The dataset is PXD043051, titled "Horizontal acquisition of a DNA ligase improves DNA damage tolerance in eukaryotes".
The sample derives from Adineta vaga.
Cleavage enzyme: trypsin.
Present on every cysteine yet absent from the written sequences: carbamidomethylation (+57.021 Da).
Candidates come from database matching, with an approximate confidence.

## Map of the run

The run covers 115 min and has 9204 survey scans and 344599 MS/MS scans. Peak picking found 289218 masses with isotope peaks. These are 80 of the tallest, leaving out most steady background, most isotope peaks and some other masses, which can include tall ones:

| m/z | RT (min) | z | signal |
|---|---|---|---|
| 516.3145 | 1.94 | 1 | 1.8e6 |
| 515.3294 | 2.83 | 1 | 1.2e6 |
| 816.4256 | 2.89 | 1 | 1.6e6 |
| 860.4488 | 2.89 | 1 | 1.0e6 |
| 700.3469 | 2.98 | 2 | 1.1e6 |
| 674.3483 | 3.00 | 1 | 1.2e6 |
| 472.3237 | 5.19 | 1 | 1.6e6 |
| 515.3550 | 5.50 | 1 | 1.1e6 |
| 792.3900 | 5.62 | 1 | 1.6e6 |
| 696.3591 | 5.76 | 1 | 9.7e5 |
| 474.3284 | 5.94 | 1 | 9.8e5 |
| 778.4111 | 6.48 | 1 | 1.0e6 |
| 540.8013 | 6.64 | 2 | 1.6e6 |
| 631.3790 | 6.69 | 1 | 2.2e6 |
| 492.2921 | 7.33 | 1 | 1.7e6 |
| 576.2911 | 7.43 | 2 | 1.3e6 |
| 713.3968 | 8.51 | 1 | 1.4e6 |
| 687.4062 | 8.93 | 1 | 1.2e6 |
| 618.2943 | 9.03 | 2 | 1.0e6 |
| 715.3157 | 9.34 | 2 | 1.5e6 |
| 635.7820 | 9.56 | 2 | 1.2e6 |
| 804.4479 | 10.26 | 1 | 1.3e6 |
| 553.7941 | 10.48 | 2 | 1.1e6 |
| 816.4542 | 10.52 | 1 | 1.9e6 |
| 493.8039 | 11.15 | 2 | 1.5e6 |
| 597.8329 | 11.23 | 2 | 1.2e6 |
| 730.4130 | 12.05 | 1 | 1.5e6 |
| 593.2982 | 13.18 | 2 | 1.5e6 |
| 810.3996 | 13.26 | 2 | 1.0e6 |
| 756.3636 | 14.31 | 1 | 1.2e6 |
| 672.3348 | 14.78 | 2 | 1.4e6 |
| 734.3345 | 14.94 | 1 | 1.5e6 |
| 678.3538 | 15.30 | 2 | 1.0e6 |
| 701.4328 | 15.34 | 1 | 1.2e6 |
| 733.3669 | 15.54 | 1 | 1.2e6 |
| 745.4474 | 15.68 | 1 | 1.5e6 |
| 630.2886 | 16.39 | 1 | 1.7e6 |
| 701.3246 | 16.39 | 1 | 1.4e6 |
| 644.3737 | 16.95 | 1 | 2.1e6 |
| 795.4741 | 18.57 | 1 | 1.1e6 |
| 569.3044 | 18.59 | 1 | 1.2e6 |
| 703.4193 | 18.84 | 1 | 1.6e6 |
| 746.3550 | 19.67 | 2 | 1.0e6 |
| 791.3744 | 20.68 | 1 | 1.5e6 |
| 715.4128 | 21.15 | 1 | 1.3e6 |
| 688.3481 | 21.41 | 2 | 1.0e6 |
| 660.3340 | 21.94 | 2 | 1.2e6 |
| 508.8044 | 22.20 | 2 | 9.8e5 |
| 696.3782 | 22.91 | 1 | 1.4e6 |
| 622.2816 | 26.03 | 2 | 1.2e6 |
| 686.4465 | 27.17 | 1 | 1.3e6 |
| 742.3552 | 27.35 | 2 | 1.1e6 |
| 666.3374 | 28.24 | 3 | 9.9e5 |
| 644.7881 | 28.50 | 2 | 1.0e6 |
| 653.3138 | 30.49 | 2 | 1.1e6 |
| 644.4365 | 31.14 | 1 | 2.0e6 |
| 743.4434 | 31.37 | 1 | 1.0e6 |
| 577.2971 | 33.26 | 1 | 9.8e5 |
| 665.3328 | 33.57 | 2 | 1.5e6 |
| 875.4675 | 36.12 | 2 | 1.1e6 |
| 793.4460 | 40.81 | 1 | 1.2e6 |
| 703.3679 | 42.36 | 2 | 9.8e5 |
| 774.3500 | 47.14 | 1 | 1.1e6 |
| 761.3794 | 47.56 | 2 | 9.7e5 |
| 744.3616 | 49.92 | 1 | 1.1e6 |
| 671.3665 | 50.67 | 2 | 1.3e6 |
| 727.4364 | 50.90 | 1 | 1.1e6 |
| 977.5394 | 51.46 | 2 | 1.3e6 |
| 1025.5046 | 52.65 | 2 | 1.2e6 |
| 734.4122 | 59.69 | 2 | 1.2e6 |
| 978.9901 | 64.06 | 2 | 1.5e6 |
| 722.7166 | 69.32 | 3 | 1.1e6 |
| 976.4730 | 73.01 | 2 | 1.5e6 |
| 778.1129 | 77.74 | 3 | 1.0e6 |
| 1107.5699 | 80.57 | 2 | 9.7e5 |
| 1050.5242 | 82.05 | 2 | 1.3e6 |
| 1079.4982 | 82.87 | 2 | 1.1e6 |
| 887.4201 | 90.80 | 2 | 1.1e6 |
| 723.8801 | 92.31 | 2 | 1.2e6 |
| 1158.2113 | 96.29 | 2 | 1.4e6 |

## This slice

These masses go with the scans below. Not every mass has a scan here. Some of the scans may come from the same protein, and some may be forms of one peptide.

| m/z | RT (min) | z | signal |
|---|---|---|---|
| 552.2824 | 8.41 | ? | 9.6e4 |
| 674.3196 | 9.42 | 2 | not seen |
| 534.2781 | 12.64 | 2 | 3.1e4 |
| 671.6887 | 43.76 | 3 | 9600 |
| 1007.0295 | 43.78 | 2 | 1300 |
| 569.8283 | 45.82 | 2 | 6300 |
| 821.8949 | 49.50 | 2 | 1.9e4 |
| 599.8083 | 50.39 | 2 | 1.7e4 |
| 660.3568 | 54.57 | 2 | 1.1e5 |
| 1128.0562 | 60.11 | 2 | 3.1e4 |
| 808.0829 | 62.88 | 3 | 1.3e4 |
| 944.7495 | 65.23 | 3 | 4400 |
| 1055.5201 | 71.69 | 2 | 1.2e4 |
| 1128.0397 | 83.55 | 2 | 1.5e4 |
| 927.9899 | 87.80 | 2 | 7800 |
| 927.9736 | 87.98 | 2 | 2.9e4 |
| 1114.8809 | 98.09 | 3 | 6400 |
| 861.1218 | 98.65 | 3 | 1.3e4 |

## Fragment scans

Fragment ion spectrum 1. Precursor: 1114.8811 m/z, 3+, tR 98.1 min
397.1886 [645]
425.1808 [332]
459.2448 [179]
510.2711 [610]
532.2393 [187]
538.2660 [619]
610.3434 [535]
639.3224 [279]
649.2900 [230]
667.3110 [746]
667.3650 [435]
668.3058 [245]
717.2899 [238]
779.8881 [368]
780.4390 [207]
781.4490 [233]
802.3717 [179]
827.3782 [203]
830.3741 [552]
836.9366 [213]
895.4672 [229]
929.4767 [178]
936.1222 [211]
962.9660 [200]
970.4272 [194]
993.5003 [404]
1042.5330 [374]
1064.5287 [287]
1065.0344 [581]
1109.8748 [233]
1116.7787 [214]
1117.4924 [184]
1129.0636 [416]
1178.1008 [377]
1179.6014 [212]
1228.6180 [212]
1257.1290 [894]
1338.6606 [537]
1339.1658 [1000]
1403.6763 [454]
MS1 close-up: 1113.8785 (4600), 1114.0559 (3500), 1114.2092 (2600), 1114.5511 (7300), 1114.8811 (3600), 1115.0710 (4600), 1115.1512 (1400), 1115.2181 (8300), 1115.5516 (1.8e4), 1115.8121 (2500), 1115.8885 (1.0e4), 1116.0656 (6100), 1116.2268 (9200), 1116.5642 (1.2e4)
Proposed peptides: {"GYGFIEYGTVQAAQDAISAMNLFDLGGQHLR": "99%"}
Protein: RRM domain-containing protein (EDS130_LOCUS4280, A0A813RTE7, Adineta ricciae)
Identified fragments: 397.1886: a4; 425.1808: b4; 510.2711: a5; 538.2660: b5; 610.3434: y5; 649.2900: b6-H2O; 667.3110: b6; 667.3650: y6; 779.8881: y14(2+); 780.4390: y7; 802.3717: a7; 830.3741: b7; 895.4672: y8; 929.4767: y17(2+); 970.4272: b9-H2O; 993.5003: y18(2+); 1042.5330: y9; 1064.5287: y20(2+); 1065.0344: y20(2+) 13C; 1178.1008: y22(2+); 1228.6180: y23(2+); 1257.1290: y24(2+); 1338.6606: y25(2+); 1339.1658: y25(2+) 13C

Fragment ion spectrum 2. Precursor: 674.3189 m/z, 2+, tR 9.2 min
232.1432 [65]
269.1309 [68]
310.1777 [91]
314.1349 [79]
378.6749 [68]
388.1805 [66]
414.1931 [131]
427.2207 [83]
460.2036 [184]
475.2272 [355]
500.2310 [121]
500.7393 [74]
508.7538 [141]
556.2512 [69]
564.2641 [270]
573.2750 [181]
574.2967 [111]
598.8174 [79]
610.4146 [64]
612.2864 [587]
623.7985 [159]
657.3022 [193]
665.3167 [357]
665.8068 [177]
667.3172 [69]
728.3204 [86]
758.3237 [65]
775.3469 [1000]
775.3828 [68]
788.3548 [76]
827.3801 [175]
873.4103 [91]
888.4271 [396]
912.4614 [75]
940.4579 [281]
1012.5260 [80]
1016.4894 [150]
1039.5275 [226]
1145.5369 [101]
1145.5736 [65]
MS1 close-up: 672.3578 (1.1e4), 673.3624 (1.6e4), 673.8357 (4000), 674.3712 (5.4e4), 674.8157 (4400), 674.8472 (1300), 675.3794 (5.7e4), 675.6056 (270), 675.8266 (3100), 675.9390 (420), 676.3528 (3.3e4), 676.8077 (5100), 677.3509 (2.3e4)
Proposed peptides: {"TTEQLYHNEGR": "99%"}
Protein: Cullin-4 (EDS130_LOCUS7749, A0A813WU22, Adineta ricciae)
Identified fragments: 232.1432: y2; 314.1349: b3-H2O; 388.1805: y6(2+); 460.2036: b4; 475.2272: y4; 500.2310: y8-NH3(2+); 508.7538: y8(2+); 556.2512: b5-NH3; 564.2641: y9-H2O(2+); 573.2750: y9(2+); 612.2864: y5; 623.7985: y10(2+); 665.3167: p-H2O(2+); 665.8068: p-NH3(2+); 758.3237: y6-NH3; 775.3469: y6; 873.4103: b7; 888.4271: y7; 1016.4894: y8; 1145.5369: y9

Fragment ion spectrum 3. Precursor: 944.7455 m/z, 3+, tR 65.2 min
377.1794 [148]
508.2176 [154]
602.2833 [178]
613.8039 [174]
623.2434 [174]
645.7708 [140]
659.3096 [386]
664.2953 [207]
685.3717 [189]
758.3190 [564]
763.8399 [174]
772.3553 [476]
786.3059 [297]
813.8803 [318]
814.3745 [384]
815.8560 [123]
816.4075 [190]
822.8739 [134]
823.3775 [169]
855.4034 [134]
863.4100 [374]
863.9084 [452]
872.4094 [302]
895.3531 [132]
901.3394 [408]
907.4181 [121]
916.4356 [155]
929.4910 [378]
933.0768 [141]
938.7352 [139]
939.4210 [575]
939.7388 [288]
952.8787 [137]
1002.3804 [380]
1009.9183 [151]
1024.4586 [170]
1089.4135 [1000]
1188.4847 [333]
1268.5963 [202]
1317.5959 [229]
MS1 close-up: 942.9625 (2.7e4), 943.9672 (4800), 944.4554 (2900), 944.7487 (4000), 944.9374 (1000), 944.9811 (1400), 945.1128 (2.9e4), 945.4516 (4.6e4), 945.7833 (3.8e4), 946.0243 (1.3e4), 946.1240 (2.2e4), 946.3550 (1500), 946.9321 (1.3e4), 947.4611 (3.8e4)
Proposed peptides: {"LGHYTLMLNCNPETVSTDYDMSDR": "99%"}
Protein: a variant or close relative of Dihydroorotase (EDS130_LOCUS7999, A0A813WY24, Adineta ricciae)
Identified fragments: 377.1794: y3; 508.2176: y4; 602.2833: b10(2+); 623.2434: y5; 659.3096: b11(2+); 685.3717: b6; 758.3190: y13(2+); 763.8399: b13-NH3(2+); 772.3553: b13(2+); 786.3059: y6; 813.8803: b14-H2O(2+); 814.3745: b14-NH3(2+); 816.4075: b7; 822.8739: b14(2+); 823.3775: b14(2+) 13C; 863.4100: b15-H2O(2+); 863.9084: b15-NH3(2+); 872.4094: b15(2+); 895.3531: y15(2+); 901.3394: y7; 907.4181: b16-NH3(2+); 929.4910: b8; 938.7352: p-H2O(3+); 1002.3804: y8; 1089.4135: y9; 1188.4847: y10; 1317.5959: b11

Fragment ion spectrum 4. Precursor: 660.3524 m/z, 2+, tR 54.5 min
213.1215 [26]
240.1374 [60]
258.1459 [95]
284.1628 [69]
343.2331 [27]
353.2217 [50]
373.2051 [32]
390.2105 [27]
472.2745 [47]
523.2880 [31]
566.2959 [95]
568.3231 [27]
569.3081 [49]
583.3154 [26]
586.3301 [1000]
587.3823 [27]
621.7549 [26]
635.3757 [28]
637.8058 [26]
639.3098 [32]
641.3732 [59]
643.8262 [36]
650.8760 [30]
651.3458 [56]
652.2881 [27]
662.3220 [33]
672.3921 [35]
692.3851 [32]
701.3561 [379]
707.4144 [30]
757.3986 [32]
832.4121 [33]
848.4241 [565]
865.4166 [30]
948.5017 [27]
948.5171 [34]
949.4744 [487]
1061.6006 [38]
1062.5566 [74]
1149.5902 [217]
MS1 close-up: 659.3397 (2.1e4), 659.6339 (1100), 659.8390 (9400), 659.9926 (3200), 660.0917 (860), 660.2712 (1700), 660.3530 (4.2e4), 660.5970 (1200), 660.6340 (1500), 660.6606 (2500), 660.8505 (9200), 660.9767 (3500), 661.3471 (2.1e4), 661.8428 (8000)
Proposed peptides: {"AVSLTFDPVTNR": "99%"}
Protein: RRM domain-containing protein (EDS130_LOCUS4280, A0A813RTE7, Adineta ricciae)
Identified fragments: 240.1374: b3-H2O; 258.1459: b3; 353.2217: b4-H2O; 390.2105: y3; 472.2745: b5; 566.2959: y10-H2O(2+); 568.3231: y5-H2O; 569.3081: y5-NH3; 586.3301: y5; 651.3458: p-H2O(2+); 701.3561: y6; 848.4241: y7; 949.4744: y8; 1062.5566: y9; 1149.5902: y10

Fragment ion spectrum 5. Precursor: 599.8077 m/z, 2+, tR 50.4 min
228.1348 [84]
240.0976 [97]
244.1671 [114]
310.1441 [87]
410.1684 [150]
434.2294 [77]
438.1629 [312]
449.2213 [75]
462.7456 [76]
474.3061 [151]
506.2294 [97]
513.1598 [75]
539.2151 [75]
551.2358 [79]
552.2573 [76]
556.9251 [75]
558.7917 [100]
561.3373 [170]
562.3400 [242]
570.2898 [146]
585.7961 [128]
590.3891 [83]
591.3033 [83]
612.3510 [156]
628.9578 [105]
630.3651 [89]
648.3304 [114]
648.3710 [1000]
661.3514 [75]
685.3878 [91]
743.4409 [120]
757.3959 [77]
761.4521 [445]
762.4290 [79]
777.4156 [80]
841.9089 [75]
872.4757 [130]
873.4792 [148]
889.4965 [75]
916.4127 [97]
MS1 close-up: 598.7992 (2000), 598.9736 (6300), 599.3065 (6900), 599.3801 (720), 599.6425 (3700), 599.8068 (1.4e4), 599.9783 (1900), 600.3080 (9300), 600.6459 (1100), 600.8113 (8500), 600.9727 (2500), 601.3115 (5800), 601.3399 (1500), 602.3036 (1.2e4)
Proposed peptides: unknown

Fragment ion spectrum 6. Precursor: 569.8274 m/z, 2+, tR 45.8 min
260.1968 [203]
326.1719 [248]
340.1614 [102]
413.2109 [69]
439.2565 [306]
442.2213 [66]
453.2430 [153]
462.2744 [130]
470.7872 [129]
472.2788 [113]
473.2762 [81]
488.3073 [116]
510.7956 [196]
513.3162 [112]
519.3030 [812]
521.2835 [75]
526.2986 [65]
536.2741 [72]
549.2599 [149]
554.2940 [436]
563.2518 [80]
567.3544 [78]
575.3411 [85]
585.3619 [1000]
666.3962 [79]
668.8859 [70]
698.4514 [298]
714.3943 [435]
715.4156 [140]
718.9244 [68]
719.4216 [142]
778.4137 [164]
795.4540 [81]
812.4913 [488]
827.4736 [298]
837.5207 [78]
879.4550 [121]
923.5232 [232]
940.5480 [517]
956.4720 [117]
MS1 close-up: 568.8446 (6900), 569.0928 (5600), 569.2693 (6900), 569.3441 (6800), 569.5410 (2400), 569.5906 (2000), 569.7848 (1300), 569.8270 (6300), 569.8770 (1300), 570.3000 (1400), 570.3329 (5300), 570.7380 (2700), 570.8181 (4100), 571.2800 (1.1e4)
Proposed peptides: {"TPQNLPLDIK": "99%"}
Protein: a variant or close relative of Dihydroorotase (EDS130_LOCUS7999, A0A813WY24, Adineta ricciae)
Identified fragments: 260.1968: y2; 326.1719: internal-PLD; 340.1614: internal-PQN; 439.2565: internal-LPLD; 453.2430: internal-PQNL; 488.3073: y4; 510.7956: y9-NH3(2+); 519.3030: y9(2+); 526.2986: a5; 554.2940: b5; 567.3544: y5-H2O; 585.3619: y5; 698.4514: y6; 795.4540: y7-NH3; 812.4913: y7; 879.4550: b8; 923.5232: y8-NH3; 940.5480: y8

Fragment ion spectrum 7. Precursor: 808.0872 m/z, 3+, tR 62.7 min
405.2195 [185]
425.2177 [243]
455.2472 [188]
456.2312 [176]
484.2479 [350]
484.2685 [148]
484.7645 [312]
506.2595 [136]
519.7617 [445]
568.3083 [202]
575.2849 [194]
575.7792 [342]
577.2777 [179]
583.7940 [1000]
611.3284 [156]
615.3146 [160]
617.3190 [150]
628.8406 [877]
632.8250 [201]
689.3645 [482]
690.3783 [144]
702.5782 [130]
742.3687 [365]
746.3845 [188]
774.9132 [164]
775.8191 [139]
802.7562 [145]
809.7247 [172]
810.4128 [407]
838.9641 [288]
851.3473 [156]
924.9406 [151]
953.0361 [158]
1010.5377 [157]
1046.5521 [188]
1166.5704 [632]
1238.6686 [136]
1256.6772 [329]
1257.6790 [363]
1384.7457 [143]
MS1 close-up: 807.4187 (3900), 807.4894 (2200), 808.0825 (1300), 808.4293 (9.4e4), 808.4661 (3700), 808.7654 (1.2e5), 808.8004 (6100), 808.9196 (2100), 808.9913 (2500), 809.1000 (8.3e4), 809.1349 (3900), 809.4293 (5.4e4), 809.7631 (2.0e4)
Proposed peptides: {"VGRPSNMPQAQPIIDQLTEEAK": "90%"}
Protein: RRM domain-containing protein (EDS130_LOCUS4280, A0A813RTE7, Adineta ricciae)
Identified fragments: 425.2177: internal-PQAQ; 484.2479: b9(2+); 519.7617: b10(2+); 575.2849: b11-NH3(2+); 577.2777: y5; 583.7940: b11(2+); 611.3284: b6; 628.8406: y11(2+); 690.3783: y6; 742.3687: b7; 1046.5521: y9; 1166.5704: b11; 1238.6686: y11-H2O; 1256.6772: y11; 1257.6790: y11 13C; 1384.7457: y12

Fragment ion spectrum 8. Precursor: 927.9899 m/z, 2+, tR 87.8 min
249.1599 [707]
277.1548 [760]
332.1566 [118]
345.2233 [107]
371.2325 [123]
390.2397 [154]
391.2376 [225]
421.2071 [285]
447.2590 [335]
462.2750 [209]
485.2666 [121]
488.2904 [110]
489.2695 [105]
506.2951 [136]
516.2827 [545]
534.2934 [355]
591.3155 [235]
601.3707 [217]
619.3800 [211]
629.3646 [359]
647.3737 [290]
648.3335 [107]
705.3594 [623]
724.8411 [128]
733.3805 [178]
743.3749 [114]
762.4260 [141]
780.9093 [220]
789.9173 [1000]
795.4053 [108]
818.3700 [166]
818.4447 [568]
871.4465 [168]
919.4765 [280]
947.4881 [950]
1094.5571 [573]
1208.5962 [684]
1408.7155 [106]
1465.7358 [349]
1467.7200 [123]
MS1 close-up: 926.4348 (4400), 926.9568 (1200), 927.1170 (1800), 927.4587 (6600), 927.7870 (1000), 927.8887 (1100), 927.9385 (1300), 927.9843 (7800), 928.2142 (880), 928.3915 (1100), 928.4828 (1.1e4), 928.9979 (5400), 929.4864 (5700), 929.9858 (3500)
Proposed peptides: {"IYIGSINFELNEAMLK": "99%"}
Protein: RRM domain-containing protein (EDS130_LOCUS4280, A0A813RTE7, Adineta ricciae)
Identified fragments: 249.1599: a2; 277.1548: b2; 371.2325: internal-IGSI; 390.2397: b3; 391.2376: y3; 421.2071: internal-YIGS; 447.2590: b4; 462.2750: y4; 506.2951: a5; 516.2827: b5-H2O; 534.2934: b5; 591.3155: y5; 619.3800: a6; 629.3646: b6-H2O; 647.3737: b6; 705.3594: y6; 780.9093: y14-H2O(2+); 789.9173: y14(2+); 818.4447: y7; 871.4465: y15(2+); 919.4765: p-NH3(2+); 947.4881: y8; 1094.5571: y9; 1208.5962: y10; 1408.7155: y12; 1465.7358: y13

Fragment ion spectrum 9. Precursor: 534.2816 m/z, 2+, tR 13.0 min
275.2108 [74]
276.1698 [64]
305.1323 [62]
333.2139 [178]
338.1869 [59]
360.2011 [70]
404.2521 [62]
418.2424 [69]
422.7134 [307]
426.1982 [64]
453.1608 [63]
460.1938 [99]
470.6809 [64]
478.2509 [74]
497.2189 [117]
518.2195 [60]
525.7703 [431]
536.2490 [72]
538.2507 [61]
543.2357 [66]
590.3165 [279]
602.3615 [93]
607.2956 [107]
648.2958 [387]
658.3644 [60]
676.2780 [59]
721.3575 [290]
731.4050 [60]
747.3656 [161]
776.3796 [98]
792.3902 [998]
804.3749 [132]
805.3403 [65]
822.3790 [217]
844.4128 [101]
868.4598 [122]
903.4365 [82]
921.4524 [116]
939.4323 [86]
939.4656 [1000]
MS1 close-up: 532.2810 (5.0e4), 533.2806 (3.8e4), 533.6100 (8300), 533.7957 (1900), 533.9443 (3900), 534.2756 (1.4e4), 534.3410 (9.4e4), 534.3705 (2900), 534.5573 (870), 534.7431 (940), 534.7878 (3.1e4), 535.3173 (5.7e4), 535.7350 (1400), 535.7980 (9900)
Proposed peptides: {"KFAMEQSVK": "99%"}
Protein: RRM domain-containing protein (EDS130_LOCUS4280, A0A813RTE7, Adineta ricciae)
Identified fragments: 276.1698: b2; 333.2139: y3; 478.2509: b4; 525.7703: p-NH3(2+); 590.3165: y5; 607.2956: b5; 721.3575: y6; 792.3902: y7; 804.3749: b7-H2O; 822.3790: b7; 903.4365: b8-H2O; 921.4524: b8; 939.4656: y8

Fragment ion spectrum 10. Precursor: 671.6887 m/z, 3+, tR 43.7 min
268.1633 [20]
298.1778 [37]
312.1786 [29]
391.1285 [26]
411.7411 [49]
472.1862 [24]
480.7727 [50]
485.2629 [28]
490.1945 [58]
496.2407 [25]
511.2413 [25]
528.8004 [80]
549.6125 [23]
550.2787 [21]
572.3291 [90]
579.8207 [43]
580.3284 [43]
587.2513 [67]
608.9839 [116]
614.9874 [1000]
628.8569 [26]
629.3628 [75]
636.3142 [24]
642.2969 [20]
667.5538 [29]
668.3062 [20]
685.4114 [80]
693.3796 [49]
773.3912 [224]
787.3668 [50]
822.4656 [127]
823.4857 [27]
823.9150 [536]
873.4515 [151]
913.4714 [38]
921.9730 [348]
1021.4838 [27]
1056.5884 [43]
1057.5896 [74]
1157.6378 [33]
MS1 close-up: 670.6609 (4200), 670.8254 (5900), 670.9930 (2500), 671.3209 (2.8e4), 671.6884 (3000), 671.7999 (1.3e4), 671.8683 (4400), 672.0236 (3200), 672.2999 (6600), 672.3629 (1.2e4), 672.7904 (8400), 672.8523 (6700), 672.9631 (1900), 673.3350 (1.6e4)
Proposed peptides: {"GLPVTCEVTPHHLFLHR": "99%"}
Protein: a variant or close relative of Dihydroorotase (EDS130_LOCUS7999, A0A813WY24, Adineta ricciae)
Identified fragments: 268.1633: b3; 298.1778: internal-PVT; 312.1786: y2; 391.1285: internal-TCE; 411.7411: y6(2+); 485.2629: internal-PHHL; 490.1945: internal-VTCE; 528.8004: y8(2+); 572.3291: y4; 587.2513: internal-PVTCE; 614.9874: y15(3+); 628.8569: y10(2+); 685.4114: y5; 693.3796: y11(2+); 773.3912: y12(2+); 822.4656: y6; 823.9150: y13(2+); 873.4515: y14(2+); 913.4714: y15-NH3(2+); 921.9730: y15(2+); 1056.5884: y8; 1157.6378: y9

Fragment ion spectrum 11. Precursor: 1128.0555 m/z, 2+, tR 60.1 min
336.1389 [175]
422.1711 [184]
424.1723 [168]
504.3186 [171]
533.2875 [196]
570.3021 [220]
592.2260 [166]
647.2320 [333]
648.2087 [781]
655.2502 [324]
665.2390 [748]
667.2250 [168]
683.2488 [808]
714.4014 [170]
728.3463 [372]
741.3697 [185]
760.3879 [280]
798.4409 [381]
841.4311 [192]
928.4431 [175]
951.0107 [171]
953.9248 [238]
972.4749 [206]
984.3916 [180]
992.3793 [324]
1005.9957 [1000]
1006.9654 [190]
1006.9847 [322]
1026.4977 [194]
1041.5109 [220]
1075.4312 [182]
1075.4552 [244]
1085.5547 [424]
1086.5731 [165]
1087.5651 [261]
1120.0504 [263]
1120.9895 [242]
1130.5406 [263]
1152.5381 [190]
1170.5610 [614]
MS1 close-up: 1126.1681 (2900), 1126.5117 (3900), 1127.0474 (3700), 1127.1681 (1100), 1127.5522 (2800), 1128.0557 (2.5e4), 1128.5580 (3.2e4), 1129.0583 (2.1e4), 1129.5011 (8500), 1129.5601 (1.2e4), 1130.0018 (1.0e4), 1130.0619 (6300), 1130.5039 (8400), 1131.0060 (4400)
Proposed peptides: not identified

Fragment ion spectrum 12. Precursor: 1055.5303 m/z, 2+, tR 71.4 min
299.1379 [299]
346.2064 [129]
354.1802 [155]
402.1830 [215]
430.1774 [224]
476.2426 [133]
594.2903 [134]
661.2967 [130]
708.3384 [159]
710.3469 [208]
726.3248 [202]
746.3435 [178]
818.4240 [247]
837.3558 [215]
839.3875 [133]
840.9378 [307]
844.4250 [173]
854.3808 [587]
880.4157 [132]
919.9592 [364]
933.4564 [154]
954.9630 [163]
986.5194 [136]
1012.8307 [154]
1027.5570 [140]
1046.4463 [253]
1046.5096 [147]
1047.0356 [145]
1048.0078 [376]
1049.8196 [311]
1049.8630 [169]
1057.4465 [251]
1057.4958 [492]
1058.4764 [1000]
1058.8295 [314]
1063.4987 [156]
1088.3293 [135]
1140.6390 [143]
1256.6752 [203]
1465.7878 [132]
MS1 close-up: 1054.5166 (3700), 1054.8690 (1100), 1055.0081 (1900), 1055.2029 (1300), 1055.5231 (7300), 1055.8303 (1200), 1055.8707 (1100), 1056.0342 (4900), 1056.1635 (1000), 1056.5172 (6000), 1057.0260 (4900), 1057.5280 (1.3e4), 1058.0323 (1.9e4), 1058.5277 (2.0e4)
Compared with scan 7, this peptide measures about 312.19 Da lighter. Shared peaks include that scan's y11. Moved by the same mass: scan 7's b6 to 299.1379 (b3 here), b7 to 430.1774 (b4 here), b11 to 854.3808 (b8 here).
Proposed peptides: {"PSNMPQAQPIIDQLTEEAK": "90%"}
Protein: RRM domain-containing protein (EDS130_LOCUS4280, A0A813RTE7, Adineta ricciae)
Identified fragments: 299.1379: b3; 402.1830: a4; 430.1774: b4; 476.2426: y4; 726.3248: b7; 818.4240: y7; 837.3558: b8-NH3; 840.9378: y15(2+); 854.3808: b8; 933.4564: y8; 954.9630: y17-NH3(2+); 1046.5096: p-H2O(2+); 1256.6752: y11

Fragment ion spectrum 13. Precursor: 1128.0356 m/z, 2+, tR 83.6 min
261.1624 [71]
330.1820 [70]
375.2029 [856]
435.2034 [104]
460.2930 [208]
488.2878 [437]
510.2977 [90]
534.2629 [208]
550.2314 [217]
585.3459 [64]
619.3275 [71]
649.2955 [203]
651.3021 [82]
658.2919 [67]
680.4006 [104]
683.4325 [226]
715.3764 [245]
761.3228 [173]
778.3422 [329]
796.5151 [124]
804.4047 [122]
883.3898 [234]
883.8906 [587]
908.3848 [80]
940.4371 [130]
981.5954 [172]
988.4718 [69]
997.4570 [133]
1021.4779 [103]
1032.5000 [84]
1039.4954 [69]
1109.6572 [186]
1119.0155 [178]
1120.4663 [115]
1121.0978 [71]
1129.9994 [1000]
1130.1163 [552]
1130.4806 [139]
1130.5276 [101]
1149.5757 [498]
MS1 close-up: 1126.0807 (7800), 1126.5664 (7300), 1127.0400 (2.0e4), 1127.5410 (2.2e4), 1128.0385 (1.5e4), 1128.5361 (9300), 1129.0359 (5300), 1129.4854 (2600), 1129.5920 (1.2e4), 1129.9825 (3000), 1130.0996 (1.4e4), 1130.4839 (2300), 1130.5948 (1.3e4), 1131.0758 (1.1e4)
Proposed peptides: {"IFNLPDQGDDTFIEVDMER at M+1": "85%"}
Protein: a variant or close relative of Dihydroorotase (EDS130_LOCUS7999, A0A813WY24, Adineta ricciae)
Identified fragments: 261.1624: b2; 375.2029: b3; 435.2034: y3; 460.2930: a4; 488.2878: b4; 550.2314: y4; 585.3459: b5; 649.2955: y5; 761.3228: y6-NH3; 778.3422: y6; 883.8906: y15(2+); 940.4371: y16(2+); 997.4570: y17(2+); 1021.4779: y8-NH3; 1119.0155: p-NH3(2+)

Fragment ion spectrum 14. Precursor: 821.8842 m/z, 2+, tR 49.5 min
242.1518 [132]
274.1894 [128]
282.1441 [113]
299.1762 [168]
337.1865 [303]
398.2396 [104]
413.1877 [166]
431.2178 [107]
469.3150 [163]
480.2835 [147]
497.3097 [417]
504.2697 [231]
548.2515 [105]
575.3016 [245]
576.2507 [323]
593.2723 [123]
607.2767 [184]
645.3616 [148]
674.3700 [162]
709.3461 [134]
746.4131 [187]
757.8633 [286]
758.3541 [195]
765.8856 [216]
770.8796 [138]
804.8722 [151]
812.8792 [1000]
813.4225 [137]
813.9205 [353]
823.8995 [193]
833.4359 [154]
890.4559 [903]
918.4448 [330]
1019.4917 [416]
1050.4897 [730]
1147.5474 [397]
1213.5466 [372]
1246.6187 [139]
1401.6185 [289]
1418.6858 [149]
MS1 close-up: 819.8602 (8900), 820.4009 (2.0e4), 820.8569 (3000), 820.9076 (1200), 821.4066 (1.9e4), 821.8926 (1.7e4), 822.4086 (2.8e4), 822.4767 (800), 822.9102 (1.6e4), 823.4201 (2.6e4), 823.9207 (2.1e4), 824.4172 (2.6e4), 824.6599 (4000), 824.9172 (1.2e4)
Proposed peptides: {"QIGMYCGSTELEVR": "99%"}
Protein: a variant or close relative of Dihydroorotase (EDS130_LOCUS7999, A0A813WY24, Adineta ricciae)
Identified fragments: 242.1518: b2; 274.1894: y2; 282.1441: b3-NH3; 299.1762: b3; 413.1877: b4-NH3; 431.2178: internal-STEL; 576.2507: b5-NH3; 593.2723: b5; 607.2767: y10(2+); 645.3616: y5; 746.4131: y6; 757.8633: y13(2+); 812.8792: p-H2O(2+); 833.4359: y7; 890.4559: y8; 1050.4897: y9; 1213.5466: y10; 1401.6185: y12

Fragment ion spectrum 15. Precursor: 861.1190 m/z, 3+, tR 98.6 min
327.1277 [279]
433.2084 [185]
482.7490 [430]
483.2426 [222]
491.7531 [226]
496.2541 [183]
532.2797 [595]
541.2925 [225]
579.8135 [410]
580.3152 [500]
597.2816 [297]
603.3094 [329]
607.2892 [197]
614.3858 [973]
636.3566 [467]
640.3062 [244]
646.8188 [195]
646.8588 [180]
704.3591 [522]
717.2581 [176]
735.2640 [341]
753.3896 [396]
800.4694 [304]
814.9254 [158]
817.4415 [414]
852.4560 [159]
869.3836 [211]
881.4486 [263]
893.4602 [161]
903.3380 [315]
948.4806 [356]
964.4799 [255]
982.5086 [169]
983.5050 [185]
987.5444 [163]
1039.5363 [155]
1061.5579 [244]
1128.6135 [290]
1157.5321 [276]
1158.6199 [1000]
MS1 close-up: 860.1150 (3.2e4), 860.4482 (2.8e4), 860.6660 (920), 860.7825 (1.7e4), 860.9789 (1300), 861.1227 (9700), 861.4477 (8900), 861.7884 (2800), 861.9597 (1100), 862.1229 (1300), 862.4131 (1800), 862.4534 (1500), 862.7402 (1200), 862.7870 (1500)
Proposed peptides: {"DNPPPGFSGLQTVLPLMLTAVNDGK": "90%"}
Protein: a variant or close relative of Dihydroorotase (EDS130_LOCUS7999, A0A813WY24, Adineta ricciae)
Identified fragments: 327.1277: b3; 433.2084: y4; 496.2541: internal-PPPGF; 532.2797: y5; 579.8135: y11(2+); 580.3152: y11(2+) 13C; 603.3094: y6; 636.3566: y12(2+); 704.3591: y7; 817.4415: y8; 869.3836: b9; 948.4806: y9; 1061.5579: y10; 1158.6199: y11

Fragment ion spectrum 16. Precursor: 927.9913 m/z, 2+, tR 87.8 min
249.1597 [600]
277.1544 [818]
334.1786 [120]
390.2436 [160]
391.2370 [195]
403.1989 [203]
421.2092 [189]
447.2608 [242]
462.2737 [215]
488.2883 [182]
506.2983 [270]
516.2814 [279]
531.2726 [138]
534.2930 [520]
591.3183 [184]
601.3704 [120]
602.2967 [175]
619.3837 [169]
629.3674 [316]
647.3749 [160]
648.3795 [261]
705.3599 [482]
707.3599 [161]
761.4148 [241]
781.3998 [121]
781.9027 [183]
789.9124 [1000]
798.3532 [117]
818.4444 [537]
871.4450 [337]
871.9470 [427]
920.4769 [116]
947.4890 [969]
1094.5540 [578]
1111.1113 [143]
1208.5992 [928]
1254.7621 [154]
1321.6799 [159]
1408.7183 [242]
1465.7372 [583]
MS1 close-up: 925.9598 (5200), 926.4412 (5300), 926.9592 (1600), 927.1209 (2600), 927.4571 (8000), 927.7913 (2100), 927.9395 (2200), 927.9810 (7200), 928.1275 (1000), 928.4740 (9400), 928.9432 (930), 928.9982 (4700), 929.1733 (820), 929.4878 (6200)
Same precursor as scan 8 and at about the same time. Recurring here: that scan's y7, y8, y9, y10, y12, y13, y14(2+) and y15(2+).
Proposed peptides: {"IYIGSINFELNEAMLK": "99%"}
Protein: RRM domain-containing protein (EDS130_LOCUS4280, A0A813RTE7, Adineta ricciae)
Identified fragments: 249.1597: a2; 277.1544: b2; 334.1786: internal-YIG; 391.2370: y3; 421.2092: internal-YIGS; 447.2608: b4; 462.2737: y4; 506.2983: a5; 516.2814: b5-H2O; 534.2930: b5; 591.3183: y5; 619.3837: a6; 629.3674: b6-H2O; 647.3749: b6; 705.3599: y6; 761.4148: b7; 781.3998: y14-NH3(2+); 781.9027: y14-NH3(2+) 13C; 789.9124: y14(2+); 818.4444: y7; 871.4450: y15(2+); 871.9470: y15(2+) 13C; 947.4890: y8; 1094.5540: y9; 1208.5992: y10; 1321.6799: y11; 1408.7183: y12; 1465.7372: y13

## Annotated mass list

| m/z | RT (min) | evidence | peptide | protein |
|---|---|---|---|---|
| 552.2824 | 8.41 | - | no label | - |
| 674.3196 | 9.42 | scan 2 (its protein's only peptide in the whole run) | TTEQLYHNEGR | Cullin-4 (A0A813WU22) (rests on one peptide) |
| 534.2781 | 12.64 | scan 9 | KFAMEQSVK | RRM domain-containing protein (A0A813RTE7) |
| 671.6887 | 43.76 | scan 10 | GLPVTCEVTPHHLFLHR | a variant or close relative of Dihydroorotase (A0A813WY24) |
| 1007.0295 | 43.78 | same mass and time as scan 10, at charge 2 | GLPVTCEVTPHHLFLHR | a variant or close relative of Dihydroorotase (A0A813WY24) |
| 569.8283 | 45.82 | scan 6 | TPQNLPLDIK | a variant or close relative of Dihydroorotase (A0A813WY24) |
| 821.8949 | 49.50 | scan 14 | QIGMYCGSTELEVR | a variant or close relative of Dihydroorotase (A0A813WY24) |
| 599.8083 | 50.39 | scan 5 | no label | - |
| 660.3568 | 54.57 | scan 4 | AVSLTFDPVTNR | RRM domain-containing protein (A0A813RTE7) |
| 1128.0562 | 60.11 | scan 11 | no label | - |
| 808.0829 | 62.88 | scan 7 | VGRPSNMPQAQPIIDQLTEEAK | RRM domain-containing protein (A0A813RTE7) |
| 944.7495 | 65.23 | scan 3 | LGHYTLMLNCNPETVSTDYDMSDR | a variant or close relative of Dihydroorotase (A0A813WY24) |
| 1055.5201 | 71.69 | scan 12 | PSNMPQAQPIIDQLTEEAK | RRM domain-containing protein (A0A813RTE7) |
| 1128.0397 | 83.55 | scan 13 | IFNLPDQGDDTFIEVDMER at M+1 | a variant or close relative of Dihydroorotase (A0A813WY24) |
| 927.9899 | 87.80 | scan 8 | IYIGSINFELNEAMLK | RRM domain-containing protein (A0A813RTE7) |
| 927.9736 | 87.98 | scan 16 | IYIGSINFELNEAMLK | RRM domain-containing protein (A0A813RTE7) |
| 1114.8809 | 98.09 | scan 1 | GYGFIEYGTVQAAQDAISAMNLFDLGGQHLR | RRM domain-containing protein (A0A813RTE7) |
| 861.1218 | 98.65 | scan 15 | DNPPPGFSGLQTVLPLMLTAVNDGK | a variant or close relative of Dihydroorotase (A0A813WY24) |

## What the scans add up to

- Scans 1, 4, 7, 8, 9, 12 and 16: 6 peptides of RRM domain-containing protein (EDS130_LOCUS4280, A0A813RTE7, Adineta ricciae). These scans cover residues 91-99, 129-144, 155-166, 200-221 and 266-296 of its 641 residues.
- Scans 3, 6, 10, 13, 14 and 15: 6 peptides of Dihydroorotase (EDS130_LOCUS7999, A0A813WY24, Adineta ricciae) or of its close relatives.